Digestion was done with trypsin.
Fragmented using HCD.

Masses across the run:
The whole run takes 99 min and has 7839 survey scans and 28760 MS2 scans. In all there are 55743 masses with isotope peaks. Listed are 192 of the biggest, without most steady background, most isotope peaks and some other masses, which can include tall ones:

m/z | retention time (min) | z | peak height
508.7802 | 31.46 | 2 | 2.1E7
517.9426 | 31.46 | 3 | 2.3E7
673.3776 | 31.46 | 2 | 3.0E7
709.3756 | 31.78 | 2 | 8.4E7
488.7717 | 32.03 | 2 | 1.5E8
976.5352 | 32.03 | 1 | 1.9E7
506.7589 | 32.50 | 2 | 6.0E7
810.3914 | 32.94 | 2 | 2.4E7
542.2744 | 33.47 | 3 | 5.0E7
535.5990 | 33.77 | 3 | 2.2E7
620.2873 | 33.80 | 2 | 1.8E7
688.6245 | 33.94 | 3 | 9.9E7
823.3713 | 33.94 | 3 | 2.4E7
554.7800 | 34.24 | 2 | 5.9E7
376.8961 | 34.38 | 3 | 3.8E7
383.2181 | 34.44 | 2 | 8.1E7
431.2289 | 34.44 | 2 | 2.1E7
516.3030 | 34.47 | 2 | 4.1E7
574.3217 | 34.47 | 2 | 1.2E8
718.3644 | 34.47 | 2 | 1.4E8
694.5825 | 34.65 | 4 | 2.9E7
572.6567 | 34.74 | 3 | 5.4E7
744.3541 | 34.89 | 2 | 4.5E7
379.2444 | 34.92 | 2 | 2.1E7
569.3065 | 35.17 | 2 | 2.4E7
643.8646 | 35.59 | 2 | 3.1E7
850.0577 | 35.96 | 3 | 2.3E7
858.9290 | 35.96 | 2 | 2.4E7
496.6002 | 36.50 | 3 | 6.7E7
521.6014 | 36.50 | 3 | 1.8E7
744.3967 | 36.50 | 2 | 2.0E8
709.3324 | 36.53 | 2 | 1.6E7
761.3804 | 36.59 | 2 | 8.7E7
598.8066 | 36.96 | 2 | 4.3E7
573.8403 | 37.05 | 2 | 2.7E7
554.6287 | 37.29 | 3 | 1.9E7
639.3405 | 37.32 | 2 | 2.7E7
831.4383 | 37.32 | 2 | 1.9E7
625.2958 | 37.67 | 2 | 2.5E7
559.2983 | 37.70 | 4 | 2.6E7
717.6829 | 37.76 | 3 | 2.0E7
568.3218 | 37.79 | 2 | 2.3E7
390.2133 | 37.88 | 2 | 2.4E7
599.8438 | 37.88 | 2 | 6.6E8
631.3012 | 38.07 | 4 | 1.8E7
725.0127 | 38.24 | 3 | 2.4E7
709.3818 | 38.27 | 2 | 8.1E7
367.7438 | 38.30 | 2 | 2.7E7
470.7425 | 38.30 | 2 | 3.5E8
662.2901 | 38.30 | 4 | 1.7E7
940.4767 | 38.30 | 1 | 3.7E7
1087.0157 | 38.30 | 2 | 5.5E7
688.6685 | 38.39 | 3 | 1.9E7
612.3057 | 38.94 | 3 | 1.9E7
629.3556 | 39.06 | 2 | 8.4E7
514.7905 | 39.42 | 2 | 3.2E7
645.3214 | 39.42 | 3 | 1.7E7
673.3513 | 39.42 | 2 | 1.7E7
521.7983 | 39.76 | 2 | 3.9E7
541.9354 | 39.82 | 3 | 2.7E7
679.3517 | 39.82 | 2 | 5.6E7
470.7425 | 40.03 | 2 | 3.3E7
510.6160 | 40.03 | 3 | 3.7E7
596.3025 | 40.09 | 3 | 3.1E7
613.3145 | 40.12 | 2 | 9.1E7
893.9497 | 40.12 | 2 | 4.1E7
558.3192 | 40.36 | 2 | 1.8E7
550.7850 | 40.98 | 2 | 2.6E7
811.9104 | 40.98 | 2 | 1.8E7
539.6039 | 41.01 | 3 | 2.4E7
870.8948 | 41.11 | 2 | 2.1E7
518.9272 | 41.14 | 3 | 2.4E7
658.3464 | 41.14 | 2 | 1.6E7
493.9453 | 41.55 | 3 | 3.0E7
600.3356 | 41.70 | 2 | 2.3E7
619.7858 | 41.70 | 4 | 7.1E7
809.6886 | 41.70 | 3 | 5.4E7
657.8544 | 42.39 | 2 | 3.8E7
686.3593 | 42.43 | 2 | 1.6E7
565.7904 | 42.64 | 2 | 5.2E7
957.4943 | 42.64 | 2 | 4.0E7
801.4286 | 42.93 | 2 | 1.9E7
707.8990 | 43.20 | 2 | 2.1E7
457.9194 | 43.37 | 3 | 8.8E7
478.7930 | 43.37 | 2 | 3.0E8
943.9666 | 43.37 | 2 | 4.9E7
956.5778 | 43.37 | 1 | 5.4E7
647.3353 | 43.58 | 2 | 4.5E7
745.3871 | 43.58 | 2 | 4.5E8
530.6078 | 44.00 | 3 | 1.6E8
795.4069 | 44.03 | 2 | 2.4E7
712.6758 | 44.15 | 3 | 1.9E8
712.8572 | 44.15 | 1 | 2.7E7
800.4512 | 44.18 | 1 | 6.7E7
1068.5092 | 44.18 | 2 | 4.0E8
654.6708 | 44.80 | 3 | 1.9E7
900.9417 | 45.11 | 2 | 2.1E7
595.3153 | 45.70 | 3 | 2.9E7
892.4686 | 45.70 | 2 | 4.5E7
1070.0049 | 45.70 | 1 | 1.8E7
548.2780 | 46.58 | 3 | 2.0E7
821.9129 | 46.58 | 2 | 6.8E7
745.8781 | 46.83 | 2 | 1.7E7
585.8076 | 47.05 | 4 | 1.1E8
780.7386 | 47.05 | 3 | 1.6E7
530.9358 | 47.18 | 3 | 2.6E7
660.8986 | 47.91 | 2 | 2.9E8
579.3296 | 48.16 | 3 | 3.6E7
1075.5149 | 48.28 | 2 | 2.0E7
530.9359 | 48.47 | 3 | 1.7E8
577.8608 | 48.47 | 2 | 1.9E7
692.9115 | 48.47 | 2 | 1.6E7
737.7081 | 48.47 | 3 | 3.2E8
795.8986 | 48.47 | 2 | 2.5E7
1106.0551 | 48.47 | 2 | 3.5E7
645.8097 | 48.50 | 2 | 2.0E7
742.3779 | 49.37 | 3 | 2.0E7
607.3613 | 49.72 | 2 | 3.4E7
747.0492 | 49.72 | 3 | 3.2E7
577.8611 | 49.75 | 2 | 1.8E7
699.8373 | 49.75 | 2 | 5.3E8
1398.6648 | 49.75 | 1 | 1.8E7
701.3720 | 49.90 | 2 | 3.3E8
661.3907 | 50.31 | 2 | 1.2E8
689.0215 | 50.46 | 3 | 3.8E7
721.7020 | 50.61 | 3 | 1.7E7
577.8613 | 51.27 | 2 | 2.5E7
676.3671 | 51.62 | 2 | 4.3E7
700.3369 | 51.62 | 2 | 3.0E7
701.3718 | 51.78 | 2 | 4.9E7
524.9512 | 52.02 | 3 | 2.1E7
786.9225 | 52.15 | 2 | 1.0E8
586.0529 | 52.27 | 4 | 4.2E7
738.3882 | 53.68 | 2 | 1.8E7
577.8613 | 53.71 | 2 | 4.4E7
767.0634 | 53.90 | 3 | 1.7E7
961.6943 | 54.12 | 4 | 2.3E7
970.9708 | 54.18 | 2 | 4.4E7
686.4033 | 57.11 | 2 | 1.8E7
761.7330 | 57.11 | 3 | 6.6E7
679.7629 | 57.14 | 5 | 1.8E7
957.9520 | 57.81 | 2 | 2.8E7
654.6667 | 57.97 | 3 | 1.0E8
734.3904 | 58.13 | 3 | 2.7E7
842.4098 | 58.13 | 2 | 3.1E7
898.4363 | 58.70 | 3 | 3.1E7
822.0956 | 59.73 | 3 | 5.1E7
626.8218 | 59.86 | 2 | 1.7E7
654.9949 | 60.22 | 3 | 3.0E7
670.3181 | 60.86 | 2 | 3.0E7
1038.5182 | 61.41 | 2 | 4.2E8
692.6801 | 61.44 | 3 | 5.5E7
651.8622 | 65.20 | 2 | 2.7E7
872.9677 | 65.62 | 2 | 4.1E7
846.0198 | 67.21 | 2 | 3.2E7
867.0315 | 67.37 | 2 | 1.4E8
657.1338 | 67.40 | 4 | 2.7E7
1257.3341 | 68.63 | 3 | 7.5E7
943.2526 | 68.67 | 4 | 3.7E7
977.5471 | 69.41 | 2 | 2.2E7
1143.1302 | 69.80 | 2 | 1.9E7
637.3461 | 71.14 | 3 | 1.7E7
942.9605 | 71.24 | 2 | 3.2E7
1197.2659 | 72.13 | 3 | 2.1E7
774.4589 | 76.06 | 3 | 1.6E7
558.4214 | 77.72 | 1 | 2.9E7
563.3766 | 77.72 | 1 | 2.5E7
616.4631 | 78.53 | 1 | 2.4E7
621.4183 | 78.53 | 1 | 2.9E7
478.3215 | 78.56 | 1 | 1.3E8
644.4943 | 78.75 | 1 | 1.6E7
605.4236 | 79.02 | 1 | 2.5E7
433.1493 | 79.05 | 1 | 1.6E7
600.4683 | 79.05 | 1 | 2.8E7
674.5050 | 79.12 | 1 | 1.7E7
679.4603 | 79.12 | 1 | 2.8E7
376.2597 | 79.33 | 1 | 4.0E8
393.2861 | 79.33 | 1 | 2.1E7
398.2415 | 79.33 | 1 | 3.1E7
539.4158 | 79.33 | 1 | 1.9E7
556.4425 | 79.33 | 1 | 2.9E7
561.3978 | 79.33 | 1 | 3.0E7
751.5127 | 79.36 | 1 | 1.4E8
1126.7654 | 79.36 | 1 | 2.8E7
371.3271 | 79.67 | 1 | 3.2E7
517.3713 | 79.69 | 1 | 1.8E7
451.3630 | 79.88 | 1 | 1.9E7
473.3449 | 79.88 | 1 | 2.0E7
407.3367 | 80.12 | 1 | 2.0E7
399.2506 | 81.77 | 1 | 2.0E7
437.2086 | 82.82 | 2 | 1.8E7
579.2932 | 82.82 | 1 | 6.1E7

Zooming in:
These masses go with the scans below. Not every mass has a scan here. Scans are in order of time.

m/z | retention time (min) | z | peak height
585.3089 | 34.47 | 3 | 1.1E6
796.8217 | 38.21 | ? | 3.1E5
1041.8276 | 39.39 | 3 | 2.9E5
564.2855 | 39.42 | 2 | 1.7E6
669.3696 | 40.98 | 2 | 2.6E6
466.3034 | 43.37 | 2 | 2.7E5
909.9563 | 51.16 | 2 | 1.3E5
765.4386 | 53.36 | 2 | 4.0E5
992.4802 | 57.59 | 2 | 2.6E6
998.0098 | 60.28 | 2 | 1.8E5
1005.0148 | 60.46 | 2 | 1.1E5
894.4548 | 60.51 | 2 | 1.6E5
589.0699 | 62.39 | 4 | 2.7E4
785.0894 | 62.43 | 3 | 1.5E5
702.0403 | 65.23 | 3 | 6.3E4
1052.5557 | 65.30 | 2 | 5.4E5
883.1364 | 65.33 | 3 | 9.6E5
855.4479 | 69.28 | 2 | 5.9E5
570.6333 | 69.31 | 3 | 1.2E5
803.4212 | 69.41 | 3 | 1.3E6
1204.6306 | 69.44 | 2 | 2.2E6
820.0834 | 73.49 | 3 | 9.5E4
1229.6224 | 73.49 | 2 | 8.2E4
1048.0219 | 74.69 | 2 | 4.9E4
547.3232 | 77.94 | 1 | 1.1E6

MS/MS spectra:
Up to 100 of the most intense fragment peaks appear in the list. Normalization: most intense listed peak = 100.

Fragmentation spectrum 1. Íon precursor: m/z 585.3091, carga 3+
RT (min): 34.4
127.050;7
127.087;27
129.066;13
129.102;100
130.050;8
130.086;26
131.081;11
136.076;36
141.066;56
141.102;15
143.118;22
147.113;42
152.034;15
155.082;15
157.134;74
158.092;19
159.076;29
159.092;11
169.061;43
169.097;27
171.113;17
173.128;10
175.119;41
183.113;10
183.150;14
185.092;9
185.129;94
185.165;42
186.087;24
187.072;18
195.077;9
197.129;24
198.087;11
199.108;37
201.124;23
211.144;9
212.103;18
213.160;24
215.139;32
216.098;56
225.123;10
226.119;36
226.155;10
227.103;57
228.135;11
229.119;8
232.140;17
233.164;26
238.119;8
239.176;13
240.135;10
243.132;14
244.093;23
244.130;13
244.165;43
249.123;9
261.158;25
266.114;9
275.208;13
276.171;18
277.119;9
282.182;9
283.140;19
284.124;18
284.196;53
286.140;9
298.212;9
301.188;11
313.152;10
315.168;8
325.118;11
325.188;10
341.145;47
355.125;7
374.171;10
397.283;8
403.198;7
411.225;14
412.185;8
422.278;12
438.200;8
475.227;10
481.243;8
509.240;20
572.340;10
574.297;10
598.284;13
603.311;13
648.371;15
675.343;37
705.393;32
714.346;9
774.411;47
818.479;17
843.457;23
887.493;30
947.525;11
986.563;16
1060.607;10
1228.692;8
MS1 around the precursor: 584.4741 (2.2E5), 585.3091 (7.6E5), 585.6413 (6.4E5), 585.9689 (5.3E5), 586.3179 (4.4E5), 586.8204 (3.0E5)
Best hit: ANPENPAIELGPEFKK 0.90
Fragment annotation:
- y1-H2O, 129.10
- y1-NH3, 130.09
- y1, 147.11
- a2, 158.09
- b2-NH3, 169.06
- b2, 186.09
- b3-NH3, 266.11
- y2, 275.21
- b3, 283.14
- b4, 412.19
- y3, 422.28
- y5, 648.37
- y6, 705.39
- y7, 818.48
- y8, 947.53
- y9, 1060.61
- y11, 1228.69

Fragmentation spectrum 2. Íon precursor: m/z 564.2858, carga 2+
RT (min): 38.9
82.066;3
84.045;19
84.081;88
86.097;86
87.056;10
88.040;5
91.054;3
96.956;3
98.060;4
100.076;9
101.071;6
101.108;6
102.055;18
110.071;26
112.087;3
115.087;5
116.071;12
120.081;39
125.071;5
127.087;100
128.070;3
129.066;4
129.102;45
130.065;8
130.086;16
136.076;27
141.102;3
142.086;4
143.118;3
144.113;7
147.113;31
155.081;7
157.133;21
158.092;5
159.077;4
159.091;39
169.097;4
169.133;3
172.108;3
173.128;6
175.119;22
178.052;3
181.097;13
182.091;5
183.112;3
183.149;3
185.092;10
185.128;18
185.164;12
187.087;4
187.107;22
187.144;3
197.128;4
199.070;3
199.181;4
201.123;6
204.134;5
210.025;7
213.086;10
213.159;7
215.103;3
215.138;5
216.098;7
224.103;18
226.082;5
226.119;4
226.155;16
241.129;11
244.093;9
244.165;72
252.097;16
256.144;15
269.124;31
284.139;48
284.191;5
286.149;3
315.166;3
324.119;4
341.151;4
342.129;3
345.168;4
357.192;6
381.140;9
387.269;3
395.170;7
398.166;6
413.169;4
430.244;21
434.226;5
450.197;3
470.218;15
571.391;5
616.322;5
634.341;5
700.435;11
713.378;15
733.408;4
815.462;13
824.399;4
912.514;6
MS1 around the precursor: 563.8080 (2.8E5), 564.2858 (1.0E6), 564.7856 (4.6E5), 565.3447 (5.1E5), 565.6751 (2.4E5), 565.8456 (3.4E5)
Best hit: K(+43.01)NEPWWPK 0.90
Fragment annotation:
- imm. E-H2O, 84.05
- imm. K-NH3, 84.08
- imm. N, 87.06
- imm. K, 101.11
- imm. E, 102.06
- y1-H2O, 129.10
- y1-NH3, 130.09
- a1, 144.11
- y1, 147.11
- imm. W, 159.09
- y2-H2O, 226.16
- y2, 244.17
- b2-NH3, 269.12
- b2, 286.15
- b5-NH3++, 341.15
- y5++, 357.19
- b3-NH3, 398.17
- y3, 430.24
- y7-NH3++, 470.22
- y4, 616.32
- y5, 713.38

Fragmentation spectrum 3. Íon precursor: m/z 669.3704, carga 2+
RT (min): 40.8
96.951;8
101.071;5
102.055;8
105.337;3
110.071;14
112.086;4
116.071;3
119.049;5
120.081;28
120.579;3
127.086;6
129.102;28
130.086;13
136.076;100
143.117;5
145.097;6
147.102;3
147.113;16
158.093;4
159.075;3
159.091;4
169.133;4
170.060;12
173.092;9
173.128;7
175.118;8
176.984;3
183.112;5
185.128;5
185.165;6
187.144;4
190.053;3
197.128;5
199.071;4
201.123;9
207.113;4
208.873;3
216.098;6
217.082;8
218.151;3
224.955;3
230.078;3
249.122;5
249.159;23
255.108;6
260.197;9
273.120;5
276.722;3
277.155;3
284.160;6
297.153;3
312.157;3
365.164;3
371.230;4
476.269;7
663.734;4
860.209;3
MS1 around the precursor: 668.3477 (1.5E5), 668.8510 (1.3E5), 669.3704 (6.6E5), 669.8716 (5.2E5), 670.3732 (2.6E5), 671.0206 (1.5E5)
Best hit: no confident match

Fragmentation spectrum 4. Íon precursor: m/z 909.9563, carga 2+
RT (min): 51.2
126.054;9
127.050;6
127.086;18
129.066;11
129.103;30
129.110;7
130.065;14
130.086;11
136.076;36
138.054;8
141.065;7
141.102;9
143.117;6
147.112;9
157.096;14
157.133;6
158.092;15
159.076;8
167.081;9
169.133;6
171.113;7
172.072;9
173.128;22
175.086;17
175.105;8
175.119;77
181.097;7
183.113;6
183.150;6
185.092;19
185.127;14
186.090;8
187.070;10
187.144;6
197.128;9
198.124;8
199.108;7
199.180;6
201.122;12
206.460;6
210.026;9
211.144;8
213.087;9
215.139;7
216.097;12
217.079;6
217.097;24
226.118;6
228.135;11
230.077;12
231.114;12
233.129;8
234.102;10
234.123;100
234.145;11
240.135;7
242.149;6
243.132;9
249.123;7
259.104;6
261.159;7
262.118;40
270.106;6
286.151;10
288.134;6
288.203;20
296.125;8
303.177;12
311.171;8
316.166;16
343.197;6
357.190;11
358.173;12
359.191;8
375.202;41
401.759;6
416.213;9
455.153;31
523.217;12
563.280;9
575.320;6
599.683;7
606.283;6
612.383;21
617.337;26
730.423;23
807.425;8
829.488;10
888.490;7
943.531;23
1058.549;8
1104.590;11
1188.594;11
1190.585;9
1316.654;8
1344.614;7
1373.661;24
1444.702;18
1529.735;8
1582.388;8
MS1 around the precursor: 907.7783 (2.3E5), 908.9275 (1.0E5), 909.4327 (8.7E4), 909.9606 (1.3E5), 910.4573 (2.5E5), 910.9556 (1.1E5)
Best hit: NFLAGEEDNVISQVQR 0.99
Fragment annotation:
- y1-NH3, 158.09
- y1, 175.12
- a2, 234.12
- int LAG, 242.15
- b2, 262.12
- y2-NH3, 286.15
- y2, 303.18
- b3-H2O, 357.19
- b3-NH3, 358.17
- b3, 375.20
- y5, 617.34
- y6, 730.42
- y7, 829.49
- y8, 943.53
- y9, 1058.55
- y11, 1316.65
- y12, 1373.66
- y13, 1444.70

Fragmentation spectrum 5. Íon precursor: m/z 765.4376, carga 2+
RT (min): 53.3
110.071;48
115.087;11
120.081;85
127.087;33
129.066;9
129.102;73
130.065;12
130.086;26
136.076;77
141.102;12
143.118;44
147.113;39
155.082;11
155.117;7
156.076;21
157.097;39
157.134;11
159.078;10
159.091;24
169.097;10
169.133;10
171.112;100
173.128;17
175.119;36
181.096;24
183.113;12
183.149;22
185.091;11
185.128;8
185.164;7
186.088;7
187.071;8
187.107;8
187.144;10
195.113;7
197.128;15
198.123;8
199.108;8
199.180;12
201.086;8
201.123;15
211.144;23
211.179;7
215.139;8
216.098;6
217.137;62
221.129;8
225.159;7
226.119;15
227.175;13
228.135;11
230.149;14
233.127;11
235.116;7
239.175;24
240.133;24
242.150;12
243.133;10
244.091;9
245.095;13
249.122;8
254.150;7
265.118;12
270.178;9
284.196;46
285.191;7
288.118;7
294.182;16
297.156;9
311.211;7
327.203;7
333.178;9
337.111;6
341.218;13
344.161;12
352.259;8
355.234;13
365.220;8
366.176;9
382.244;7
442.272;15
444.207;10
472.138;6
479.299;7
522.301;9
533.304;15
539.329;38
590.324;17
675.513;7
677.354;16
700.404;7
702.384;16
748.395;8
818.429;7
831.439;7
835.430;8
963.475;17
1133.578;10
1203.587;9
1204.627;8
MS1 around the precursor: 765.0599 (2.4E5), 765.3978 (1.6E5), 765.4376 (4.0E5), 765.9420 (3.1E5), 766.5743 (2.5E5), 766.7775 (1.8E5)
Best hit: VALLGLGASASGPAAFK 0.99
Fragment annotation:
- imm. F, 120.08
- y1-H2O, 129.10
- y1-NH3, 130.09
- a2, 143.12
- y1, 147.11
- b2, 171.11
- int GAS, 216.10
- int GPA, 226.12
- int GLG, 228.14
- int PAA, 240.13
- int LGA, 242.15
- b3, 284.20
- y2, 294.18
- int GPAA, 297.16
- int LGLG, 341.22
- int ALLG, 355.23
- y3, 365.22
- y5, 533.30
- y6, 590.32
- y7, 677.35
- y8, 748.40
- y9, 835.43
- y11, 963.48
- y13, 1133.58

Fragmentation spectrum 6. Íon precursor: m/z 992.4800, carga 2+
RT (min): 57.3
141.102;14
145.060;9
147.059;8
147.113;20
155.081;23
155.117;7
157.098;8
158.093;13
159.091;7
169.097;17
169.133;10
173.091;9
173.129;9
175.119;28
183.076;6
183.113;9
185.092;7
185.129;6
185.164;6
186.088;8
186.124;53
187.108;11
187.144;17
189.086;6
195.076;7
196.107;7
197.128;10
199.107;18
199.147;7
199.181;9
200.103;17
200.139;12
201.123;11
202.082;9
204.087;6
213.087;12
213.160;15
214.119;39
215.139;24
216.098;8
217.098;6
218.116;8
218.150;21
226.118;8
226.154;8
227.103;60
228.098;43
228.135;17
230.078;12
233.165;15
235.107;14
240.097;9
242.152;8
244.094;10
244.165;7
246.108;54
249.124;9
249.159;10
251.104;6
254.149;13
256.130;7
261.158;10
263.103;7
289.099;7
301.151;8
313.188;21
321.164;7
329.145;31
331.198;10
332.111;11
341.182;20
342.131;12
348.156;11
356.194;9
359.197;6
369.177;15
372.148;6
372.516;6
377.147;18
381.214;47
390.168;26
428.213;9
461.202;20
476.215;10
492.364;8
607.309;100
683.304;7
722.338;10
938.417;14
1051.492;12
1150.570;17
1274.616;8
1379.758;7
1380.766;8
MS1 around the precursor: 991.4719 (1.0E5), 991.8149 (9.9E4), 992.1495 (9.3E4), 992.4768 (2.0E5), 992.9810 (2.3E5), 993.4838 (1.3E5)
Best hit: SGTLFDNVVITDDPEYAK 0.99
Fragment annotation:
- b2, 145.06
- y1, 147.11
- y2-H2O, 200.14
- y2-NH3, 201.12
- a3, 218.12
- y2, 218.15
- b3-H2O, 228.10
- b3, 246.11
- int NVV, 313.19
- int DNV, 329.15
- a4, 331.20
- int TDD, 332.11
- b4-H2O, 341.18
- int DPE, 342.13
- b4, 359.20
- int FDN, 377.15
- y3, 381.21
- int PEY, 390.17
- int DNVV, 428.21
- int PEYA, 461.20
- int FDNV, 476.22
- y5, 607.31
- y6, 722.34
- y8, 938.42
- y9, 1051.49
- y10, 1150.57

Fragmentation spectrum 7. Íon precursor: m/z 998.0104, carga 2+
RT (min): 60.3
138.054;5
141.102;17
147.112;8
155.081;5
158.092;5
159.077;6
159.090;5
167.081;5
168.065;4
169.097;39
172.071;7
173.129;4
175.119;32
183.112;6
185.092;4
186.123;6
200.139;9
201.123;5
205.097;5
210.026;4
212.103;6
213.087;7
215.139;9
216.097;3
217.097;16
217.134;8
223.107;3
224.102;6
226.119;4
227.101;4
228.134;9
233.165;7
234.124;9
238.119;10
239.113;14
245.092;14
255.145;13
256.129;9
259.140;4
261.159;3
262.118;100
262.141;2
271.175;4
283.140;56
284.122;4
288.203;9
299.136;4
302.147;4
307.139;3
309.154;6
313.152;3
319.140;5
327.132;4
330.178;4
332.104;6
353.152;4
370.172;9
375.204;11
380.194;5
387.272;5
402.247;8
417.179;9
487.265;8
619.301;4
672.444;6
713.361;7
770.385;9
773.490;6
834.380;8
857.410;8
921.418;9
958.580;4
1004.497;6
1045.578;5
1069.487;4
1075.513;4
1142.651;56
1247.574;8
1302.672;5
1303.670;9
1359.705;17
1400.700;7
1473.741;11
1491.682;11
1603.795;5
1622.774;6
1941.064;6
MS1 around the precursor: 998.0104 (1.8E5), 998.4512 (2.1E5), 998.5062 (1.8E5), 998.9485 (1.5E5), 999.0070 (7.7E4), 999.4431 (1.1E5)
Best hit: FNIFNGC(+57.02)PSGQTATIVLR 0.99
Fragment annotation:
- y1-NH3, 158.09
- y1, 175.12
- a2, 234.12
- b2-NH3, 245.09
- b2, 262.12
- y2-NH3, 271.18
- y2, 288.20
- int FNG, 319.14
- int NGC(+57.02), 332.10
- int PSGQ, 370.17
- b3, 375.20
- y3, 387.27
- y6, 672.44
- y7, 773.49
- y9, 958.58
- y11, 1142.65
- y12, 1302.67
- y13, 1359.71
- y14, 1473.74
- y15-NH3, 1603.80

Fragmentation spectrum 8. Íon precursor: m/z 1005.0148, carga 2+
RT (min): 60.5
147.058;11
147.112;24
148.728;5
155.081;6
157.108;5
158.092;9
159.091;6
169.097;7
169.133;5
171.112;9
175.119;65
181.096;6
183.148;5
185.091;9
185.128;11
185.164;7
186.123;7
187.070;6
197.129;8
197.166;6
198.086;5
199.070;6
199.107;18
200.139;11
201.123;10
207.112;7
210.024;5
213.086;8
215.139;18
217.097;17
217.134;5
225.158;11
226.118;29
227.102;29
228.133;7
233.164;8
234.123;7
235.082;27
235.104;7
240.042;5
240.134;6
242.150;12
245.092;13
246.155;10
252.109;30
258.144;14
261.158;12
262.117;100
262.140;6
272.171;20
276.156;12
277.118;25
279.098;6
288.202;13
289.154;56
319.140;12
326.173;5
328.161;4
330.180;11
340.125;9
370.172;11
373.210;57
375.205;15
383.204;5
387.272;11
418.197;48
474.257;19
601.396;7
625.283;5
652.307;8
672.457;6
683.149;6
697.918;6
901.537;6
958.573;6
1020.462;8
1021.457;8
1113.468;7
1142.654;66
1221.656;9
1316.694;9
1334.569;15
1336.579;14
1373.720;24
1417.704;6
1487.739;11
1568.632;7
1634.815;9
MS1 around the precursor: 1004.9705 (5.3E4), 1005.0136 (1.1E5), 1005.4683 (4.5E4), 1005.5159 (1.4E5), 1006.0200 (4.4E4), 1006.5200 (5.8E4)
Relative to scan 7, the neutral mass is about 14.01 Da heavier. Recurring here: that scan's b2, b3, y1, y2, y3, y9 and y11. Moved by the same mass: scan 7's y12 to 1316.69, y13 to 1373.72, y14 to 1487.74.
Best hit: FNIFNGC(+71.04)PSGQTATIVLR 0.90
Fragment annotation:
- y1-H2O, 157.11
- y1-NH3, 158.09
- y1, 175.12
- a2, 234.12
- b2-NH3, 245.09
- b2, 262.12
- y2, 288.20
- int FNG, 319.14
- int PSGQ, 370.17
- b3, 375.21
- y3, 387.27
- y5, 601.40
- y8, 901.54
- y9, 958.57
- y11, 1142.65
- y12, 1316.69
- y13, 1373.72
- y14, 1487.74
- y15, 1634.82

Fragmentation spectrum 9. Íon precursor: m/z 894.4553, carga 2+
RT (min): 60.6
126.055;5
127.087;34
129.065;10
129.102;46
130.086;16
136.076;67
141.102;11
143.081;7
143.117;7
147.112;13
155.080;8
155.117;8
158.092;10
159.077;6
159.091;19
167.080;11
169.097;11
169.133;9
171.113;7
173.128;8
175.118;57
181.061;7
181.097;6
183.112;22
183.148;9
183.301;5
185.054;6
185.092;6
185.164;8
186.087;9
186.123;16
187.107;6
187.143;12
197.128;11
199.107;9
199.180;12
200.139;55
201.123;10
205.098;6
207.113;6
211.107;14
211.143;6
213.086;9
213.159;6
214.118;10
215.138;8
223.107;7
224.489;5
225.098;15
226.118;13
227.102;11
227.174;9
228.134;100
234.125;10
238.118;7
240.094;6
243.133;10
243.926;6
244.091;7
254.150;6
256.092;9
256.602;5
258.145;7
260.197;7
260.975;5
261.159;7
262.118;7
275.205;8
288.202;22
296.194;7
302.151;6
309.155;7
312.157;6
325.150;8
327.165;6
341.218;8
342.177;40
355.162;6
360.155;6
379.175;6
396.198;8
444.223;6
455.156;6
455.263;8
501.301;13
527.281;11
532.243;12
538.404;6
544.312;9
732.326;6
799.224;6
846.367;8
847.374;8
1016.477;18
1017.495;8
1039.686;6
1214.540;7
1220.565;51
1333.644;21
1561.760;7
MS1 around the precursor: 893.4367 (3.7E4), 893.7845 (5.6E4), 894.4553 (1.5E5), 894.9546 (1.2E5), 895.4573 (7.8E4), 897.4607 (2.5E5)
Best hit: NLNLLGFGINAENNER 0.99
Fragment annotation:
- y1-NH3, 158.09
- y1, 175.12
- a2, 200.14
- b2-NH3, 211.11
- b2, 228.13
- int GFG, 262.12
- b3-NH3, 325.15
- int LNL, 341.22
- b3, 342.18
- b4, 455.26
- y4, 532.24
- y6, 732.33
- y7, 846.37
- y7 isotope, 847.37
- y9, 1016.48
- y11, 1220.57
- y12, 1333.64

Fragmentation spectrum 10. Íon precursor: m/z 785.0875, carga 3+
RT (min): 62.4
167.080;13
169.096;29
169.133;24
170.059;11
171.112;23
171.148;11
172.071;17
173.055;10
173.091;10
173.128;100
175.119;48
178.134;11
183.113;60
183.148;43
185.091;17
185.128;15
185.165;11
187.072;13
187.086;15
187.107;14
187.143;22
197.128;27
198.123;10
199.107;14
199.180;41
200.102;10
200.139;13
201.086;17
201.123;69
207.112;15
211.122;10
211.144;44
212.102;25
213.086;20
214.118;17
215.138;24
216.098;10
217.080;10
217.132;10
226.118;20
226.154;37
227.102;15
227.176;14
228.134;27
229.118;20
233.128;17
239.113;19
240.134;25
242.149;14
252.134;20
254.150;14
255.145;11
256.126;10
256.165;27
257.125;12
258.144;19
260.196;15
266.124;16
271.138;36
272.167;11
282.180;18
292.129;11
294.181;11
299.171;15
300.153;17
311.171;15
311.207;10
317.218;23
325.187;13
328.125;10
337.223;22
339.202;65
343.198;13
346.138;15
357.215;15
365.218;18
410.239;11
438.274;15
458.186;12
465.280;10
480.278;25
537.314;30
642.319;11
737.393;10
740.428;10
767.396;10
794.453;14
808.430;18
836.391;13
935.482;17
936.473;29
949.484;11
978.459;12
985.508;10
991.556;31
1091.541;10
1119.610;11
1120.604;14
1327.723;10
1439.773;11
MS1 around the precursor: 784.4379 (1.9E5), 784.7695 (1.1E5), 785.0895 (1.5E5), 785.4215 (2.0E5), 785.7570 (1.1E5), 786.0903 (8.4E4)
Best hit: GVVTVAALDAEAHQALAQQYGIK 0.90
Fragment annotation:
- b3, 256.17
- y2, 260.20
- y3, 317.22
- b4-H2O, 339.20
- b4, 357.22
- b5-H2O, 438.27
- y4, 480.28
- y18++, 949.48
- y9, 991.56
- y10, 1119.61
- y10 isotope, 1120.60
- y12, 1327.72

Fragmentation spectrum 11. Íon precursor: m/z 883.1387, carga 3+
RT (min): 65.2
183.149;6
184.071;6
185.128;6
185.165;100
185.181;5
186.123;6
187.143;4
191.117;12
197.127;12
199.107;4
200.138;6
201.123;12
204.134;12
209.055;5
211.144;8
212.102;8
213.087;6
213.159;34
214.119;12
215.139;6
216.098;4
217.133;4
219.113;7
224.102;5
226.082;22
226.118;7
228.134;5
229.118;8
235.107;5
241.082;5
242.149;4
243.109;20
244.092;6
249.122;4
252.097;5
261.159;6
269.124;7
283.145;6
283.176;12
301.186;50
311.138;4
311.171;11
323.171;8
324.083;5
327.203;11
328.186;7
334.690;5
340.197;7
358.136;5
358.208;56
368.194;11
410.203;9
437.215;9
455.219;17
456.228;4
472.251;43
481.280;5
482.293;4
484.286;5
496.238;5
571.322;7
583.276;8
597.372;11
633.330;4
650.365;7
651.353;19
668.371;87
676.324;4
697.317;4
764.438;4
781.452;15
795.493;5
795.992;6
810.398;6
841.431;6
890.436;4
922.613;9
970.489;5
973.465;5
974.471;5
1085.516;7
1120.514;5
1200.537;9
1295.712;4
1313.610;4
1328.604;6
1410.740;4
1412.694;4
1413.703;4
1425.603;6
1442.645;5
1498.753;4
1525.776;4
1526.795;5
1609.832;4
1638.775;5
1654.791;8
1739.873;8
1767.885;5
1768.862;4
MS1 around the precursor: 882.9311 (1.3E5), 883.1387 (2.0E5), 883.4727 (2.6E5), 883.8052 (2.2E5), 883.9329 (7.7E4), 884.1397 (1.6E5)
Best hit: LVNQDDEEDLRLVDLVIPVNGPGK 0.99
Fragment annotation:
- int IP-CO, 183.15
- a2, 185.17
- y2-H2O, 186.12
- int PV, 197.13
- int DL-CO, 201.12
- y2, 204.13
- int IP, 211.14
- int GPG, 212.10
- b2, 213.16
- int VN, 214.12
- int QD-CO, 216.10
- int DL, 229.12
- int NQ, 243.11
- int QD, 244.09
- int NGP, 269.12
- y3-H2O, 283.18
- y3, 301.19
- int PVN, 311.17
- b3, 327.20
- int LVD, 328.19
- y7++, 334.69
- y4-H2O, 340.20
- int NQD, 358.14
- y4, 358.21
- int PVNG, 368.19
- y5-NH3, 455.22
- y5, 472.25
- int RLVD, 484.29
- y6, 571.32
- y7-NH3, 651.35
- y7, 668.37
- y8-NH3, 764.44
- y8, 781.45
- y15++, 795.49
- y15++ isotope, 795.99
- b14, 1654.79
- a15, 1739.87
- b15, 1767.89

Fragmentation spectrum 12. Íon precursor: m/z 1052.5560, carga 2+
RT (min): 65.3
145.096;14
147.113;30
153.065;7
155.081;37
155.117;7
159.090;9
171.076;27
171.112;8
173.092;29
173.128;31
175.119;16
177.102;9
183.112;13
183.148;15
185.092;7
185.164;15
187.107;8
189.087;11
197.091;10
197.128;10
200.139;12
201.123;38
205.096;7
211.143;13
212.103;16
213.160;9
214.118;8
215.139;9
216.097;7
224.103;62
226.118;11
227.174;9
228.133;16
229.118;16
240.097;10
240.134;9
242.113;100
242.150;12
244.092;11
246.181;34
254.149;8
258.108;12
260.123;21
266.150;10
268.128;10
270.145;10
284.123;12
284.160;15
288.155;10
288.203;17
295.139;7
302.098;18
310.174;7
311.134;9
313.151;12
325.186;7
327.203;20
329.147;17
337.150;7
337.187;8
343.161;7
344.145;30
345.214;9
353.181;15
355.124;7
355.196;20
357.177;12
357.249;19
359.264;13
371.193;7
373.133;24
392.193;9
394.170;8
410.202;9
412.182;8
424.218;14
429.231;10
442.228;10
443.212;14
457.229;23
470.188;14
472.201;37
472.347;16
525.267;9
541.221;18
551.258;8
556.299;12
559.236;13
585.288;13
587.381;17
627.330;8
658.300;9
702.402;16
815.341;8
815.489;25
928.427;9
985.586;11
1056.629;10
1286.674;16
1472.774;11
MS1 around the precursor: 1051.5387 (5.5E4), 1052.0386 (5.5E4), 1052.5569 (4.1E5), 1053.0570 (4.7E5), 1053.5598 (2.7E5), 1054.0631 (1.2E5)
Best hit: ATSLSTASVDDAAVIDDLIVK 0.99
Fragment annotation:
- a2, 145.10
- y1, 147.11
- b2-H2O, 155.08
- b2, 173.09
- b3-H2O, 242.11
- int AAV, 242.15
- y2, 246.18
- int DAA, 258.11
- b3, 260.12
- int SLS-H2O, 270.15
- int SLS, 288.16
- int DDA, 302.10
- int IDD, 344.15
- b4-H2O, 355.20
- int DAAV, 357.18
- y3, 359.26
- int DDAA, 373.13
- b5-H2O, 442.23
- int VIDD, 443.21
- int IDDL, 457.23
- y4, 472.35
- y5, 587.38
- y6, 702.40
- y7, 815.49
- y9, 985.59
- y10, 1056.63
- y12, 1286.67
- y14, 1472.77

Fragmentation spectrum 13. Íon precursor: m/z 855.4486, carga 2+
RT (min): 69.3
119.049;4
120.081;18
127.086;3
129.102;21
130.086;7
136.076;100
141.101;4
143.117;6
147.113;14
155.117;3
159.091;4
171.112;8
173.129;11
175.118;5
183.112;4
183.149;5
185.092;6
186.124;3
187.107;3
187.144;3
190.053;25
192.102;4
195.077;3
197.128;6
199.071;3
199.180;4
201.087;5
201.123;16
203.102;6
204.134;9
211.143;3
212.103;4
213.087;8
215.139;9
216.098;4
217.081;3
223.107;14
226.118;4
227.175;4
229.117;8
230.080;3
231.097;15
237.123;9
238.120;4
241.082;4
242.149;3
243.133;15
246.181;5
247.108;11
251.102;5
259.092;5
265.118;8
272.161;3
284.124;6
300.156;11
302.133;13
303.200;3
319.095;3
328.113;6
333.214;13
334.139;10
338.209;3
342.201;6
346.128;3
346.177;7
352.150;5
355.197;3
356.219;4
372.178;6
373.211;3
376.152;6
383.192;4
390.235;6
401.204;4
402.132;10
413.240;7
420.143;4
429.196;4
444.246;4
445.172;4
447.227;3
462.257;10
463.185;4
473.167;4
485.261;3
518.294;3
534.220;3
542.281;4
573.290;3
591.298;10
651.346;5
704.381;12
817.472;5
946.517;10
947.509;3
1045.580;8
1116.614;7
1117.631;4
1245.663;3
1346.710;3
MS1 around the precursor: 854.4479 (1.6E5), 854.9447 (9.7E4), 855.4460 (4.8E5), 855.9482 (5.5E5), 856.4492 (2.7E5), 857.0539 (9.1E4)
Best hit: LSYTEAVEILEESVK 0.99
Fragment annotation:
- y1-H2O, 129.10
- y1-NH3, 130.09
- imm. Y, 136.08
- y1, 147.11
- a2, 173.13
- b2-H2O, 183.11
- b2, 201.12
- y2, 246.18
- int TEA-H2O, 284.12
- int EAV, 300.16
- int TEA, 302.13
- int EES-H2O, 328.11
- y3, 333.21
- int SYT-H2O, 334.14
- int EIL-H2O, 338.21
- int VEI, 342.20
- int EES, 346.13
- b3-H2O, 346.18
- int SYT, 352.15
- int EIL, 356.22
- int LEE, 372.18
- int TEAV, 401.20
- int AVEI, 413.24
- int EAVE, 429.20
- y4-H2O, 444.25
- b4-H2O, 447.23
- y4, 462.26
- int EILE, 485.26
- y5-H2O, 573.29
- y5, 591.30
- y6, 704.38
- y7, 817.47
- y8, 946.52
- y9, 1045.58
- y10, 1116.61
- y11, 1245.66
- y12, 1346.71

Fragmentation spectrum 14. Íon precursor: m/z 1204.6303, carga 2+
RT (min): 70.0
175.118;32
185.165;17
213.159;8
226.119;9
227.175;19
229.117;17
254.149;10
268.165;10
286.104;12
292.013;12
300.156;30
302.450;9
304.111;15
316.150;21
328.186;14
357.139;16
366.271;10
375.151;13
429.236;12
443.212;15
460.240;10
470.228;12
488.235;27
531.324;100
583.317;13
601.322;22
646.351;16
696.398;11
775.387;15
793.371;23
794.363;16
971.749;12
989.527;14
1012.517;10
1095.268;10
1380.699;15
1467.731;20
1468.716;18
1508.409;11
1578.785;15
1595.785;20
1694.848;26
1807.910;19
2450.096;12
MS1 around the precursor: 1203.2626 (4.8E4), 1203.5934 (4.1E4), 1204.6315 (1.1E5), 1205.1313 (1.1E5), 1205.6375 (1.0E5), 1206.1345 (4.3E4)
Best hit: ATSDLLLVQSDLYTLEDGSVIR 0.99
Fragment annotation:
- y1, 175.12
- int LV-CO, 185.17
- int LV, 213.16
- int LL, 227.18
- int DL, 229.12
- int TSD-H2O, 286.10
- int TSD, 304.11
- int SDL, 316.15
- b4-H2O, 357.14
- b4, 375.15
- int SDLL, 429.24
- a5, 460.24
- b5-H2O, 470.23
- b5, 488.24
- y5, 531.32
- b6, 601.32
- y6, 646.35
- b7-H2O, 696.40
- y7, 775.39
- y9, 989.53
- y12, 1380.70
- y13, 1467.73
- y14, 1595.79
- y15, 1694.85

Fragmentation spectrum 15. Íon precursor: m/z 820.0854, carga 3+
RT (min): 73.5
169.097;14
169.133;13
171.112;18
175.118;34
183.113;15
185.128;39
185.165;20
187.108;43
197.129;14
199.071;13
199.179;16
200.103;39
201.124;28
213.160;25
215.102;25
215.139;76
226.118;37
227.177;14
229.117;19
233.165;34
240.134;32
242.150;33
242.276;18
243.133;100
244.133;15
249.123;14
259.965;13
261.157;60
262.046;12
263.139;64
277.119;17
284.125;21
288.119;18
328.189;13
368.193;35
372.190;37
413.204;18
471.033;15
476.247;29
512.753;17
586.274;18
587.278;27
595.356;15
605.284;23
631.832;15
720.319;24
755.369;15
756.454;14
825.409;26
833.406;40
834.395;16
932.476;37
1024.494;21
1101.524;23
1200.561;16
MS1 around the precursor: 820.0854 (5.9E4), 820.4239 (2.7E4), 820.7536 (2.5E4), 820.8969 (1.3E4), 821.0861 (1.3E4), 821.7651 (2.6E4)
Best hit: IEIDDPAAQAIEFLVIDESQNK 0.90
Fragment annotation:
- a2, 215.14
- int PAA, 240.13
- b2, 243.13
- y2-NH3, 244.13
- y2, 261.16
- int DPA, 284.13
- int VID, 328.19
- int PAAQ, 368.19
- y3-NH3, 372.19
- y4, 476.25
- b5, 586.27
- y5-H2O, 587.28
- y5, 605.28
- y6, 720.32
- b8, 825.41
- y7, 833.41
- y8, 932.48
- b10, 1024.49

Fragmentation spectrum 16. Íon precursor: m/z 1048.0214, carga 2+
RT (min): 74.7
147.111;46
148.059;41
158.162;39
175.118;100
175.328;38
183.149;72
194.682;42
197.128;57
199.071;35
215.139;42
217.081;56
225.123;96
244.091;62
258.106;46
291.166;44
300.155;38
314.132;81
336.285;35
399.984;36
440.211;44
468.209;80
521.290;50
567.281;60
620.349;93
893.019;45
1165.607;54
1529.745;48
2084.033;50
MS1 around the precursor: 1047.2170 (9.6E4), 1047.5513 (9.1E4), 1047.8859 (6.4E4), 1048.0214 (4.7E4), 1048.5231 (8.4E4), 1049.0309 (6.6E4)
Best hit: (-17.03)-QLENVSYLTSELDVFQAR 0.90
Fragment annotation:
- y1, 175.12
- a2, 197.13
- b2, 225.12
- a4, 440.21
- b4, 468.21
- y4, 521.29
- b5, 567.28
- y5, 620.35
- y10, 1165.61

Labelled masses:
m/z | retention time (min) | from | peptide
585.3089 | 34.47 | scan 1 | ANPENPAIELGPEFKK
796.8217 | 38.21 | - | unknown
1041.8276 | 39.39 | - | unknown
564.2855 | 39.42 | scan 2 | K(+43.01)NEPWWPK
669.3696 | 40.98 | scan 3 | unknown
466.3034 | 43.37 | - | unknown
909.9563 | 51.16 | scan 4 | NFLAGEEDNVISQVQR
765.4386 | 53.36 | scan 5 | VALLGLGASASGPAAFK
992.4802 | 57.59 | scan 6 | SGTLFDNVVITDDPEYAK
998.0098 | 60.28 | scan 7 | FNIFNGC(+57.02)PSGQTATIVLR
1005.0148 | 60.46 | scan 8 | FNIFNGC(+71.04)PSGQTATIVLR
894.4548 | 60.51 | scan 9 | NLNLLGFGINAENNER
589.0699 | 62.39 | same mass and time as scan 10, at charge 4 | GVVTVAALDAEAHQALAQQYGIK
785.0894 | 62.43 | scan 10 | GVVTVAALDAEAHQALAQQYGIK
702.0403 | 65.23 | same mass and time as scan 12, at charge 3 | ATSLSTASVDDAAVIDDLIVK
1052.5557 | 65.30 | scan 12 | ATSLSTASVDDAAVIDDLIVK
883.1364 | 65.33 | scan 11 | LVNQDDEEDLRLVDLVIPVNGPGK
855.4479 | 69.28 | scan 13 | LSYTEAVEILEESVK
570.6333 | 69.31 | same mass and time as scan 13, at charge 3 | LSYTEAVEILEESVK
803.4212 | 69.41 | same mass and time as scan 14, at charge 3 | ATSDLLLVQSDLYTLEDGSVIR
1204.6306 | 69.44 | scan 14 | ATSDLLLVQSDLYTLEDGSVIR
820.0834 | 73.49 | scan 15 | IEIDDPAAQAIEFLVIDESQNK
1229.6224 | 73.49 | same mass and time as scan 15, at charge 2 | IEIDDPAAQAIEFLVIDESQNK
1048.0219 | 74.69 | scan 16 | (-17.03)-QLENVSYLTSELDVFQAR
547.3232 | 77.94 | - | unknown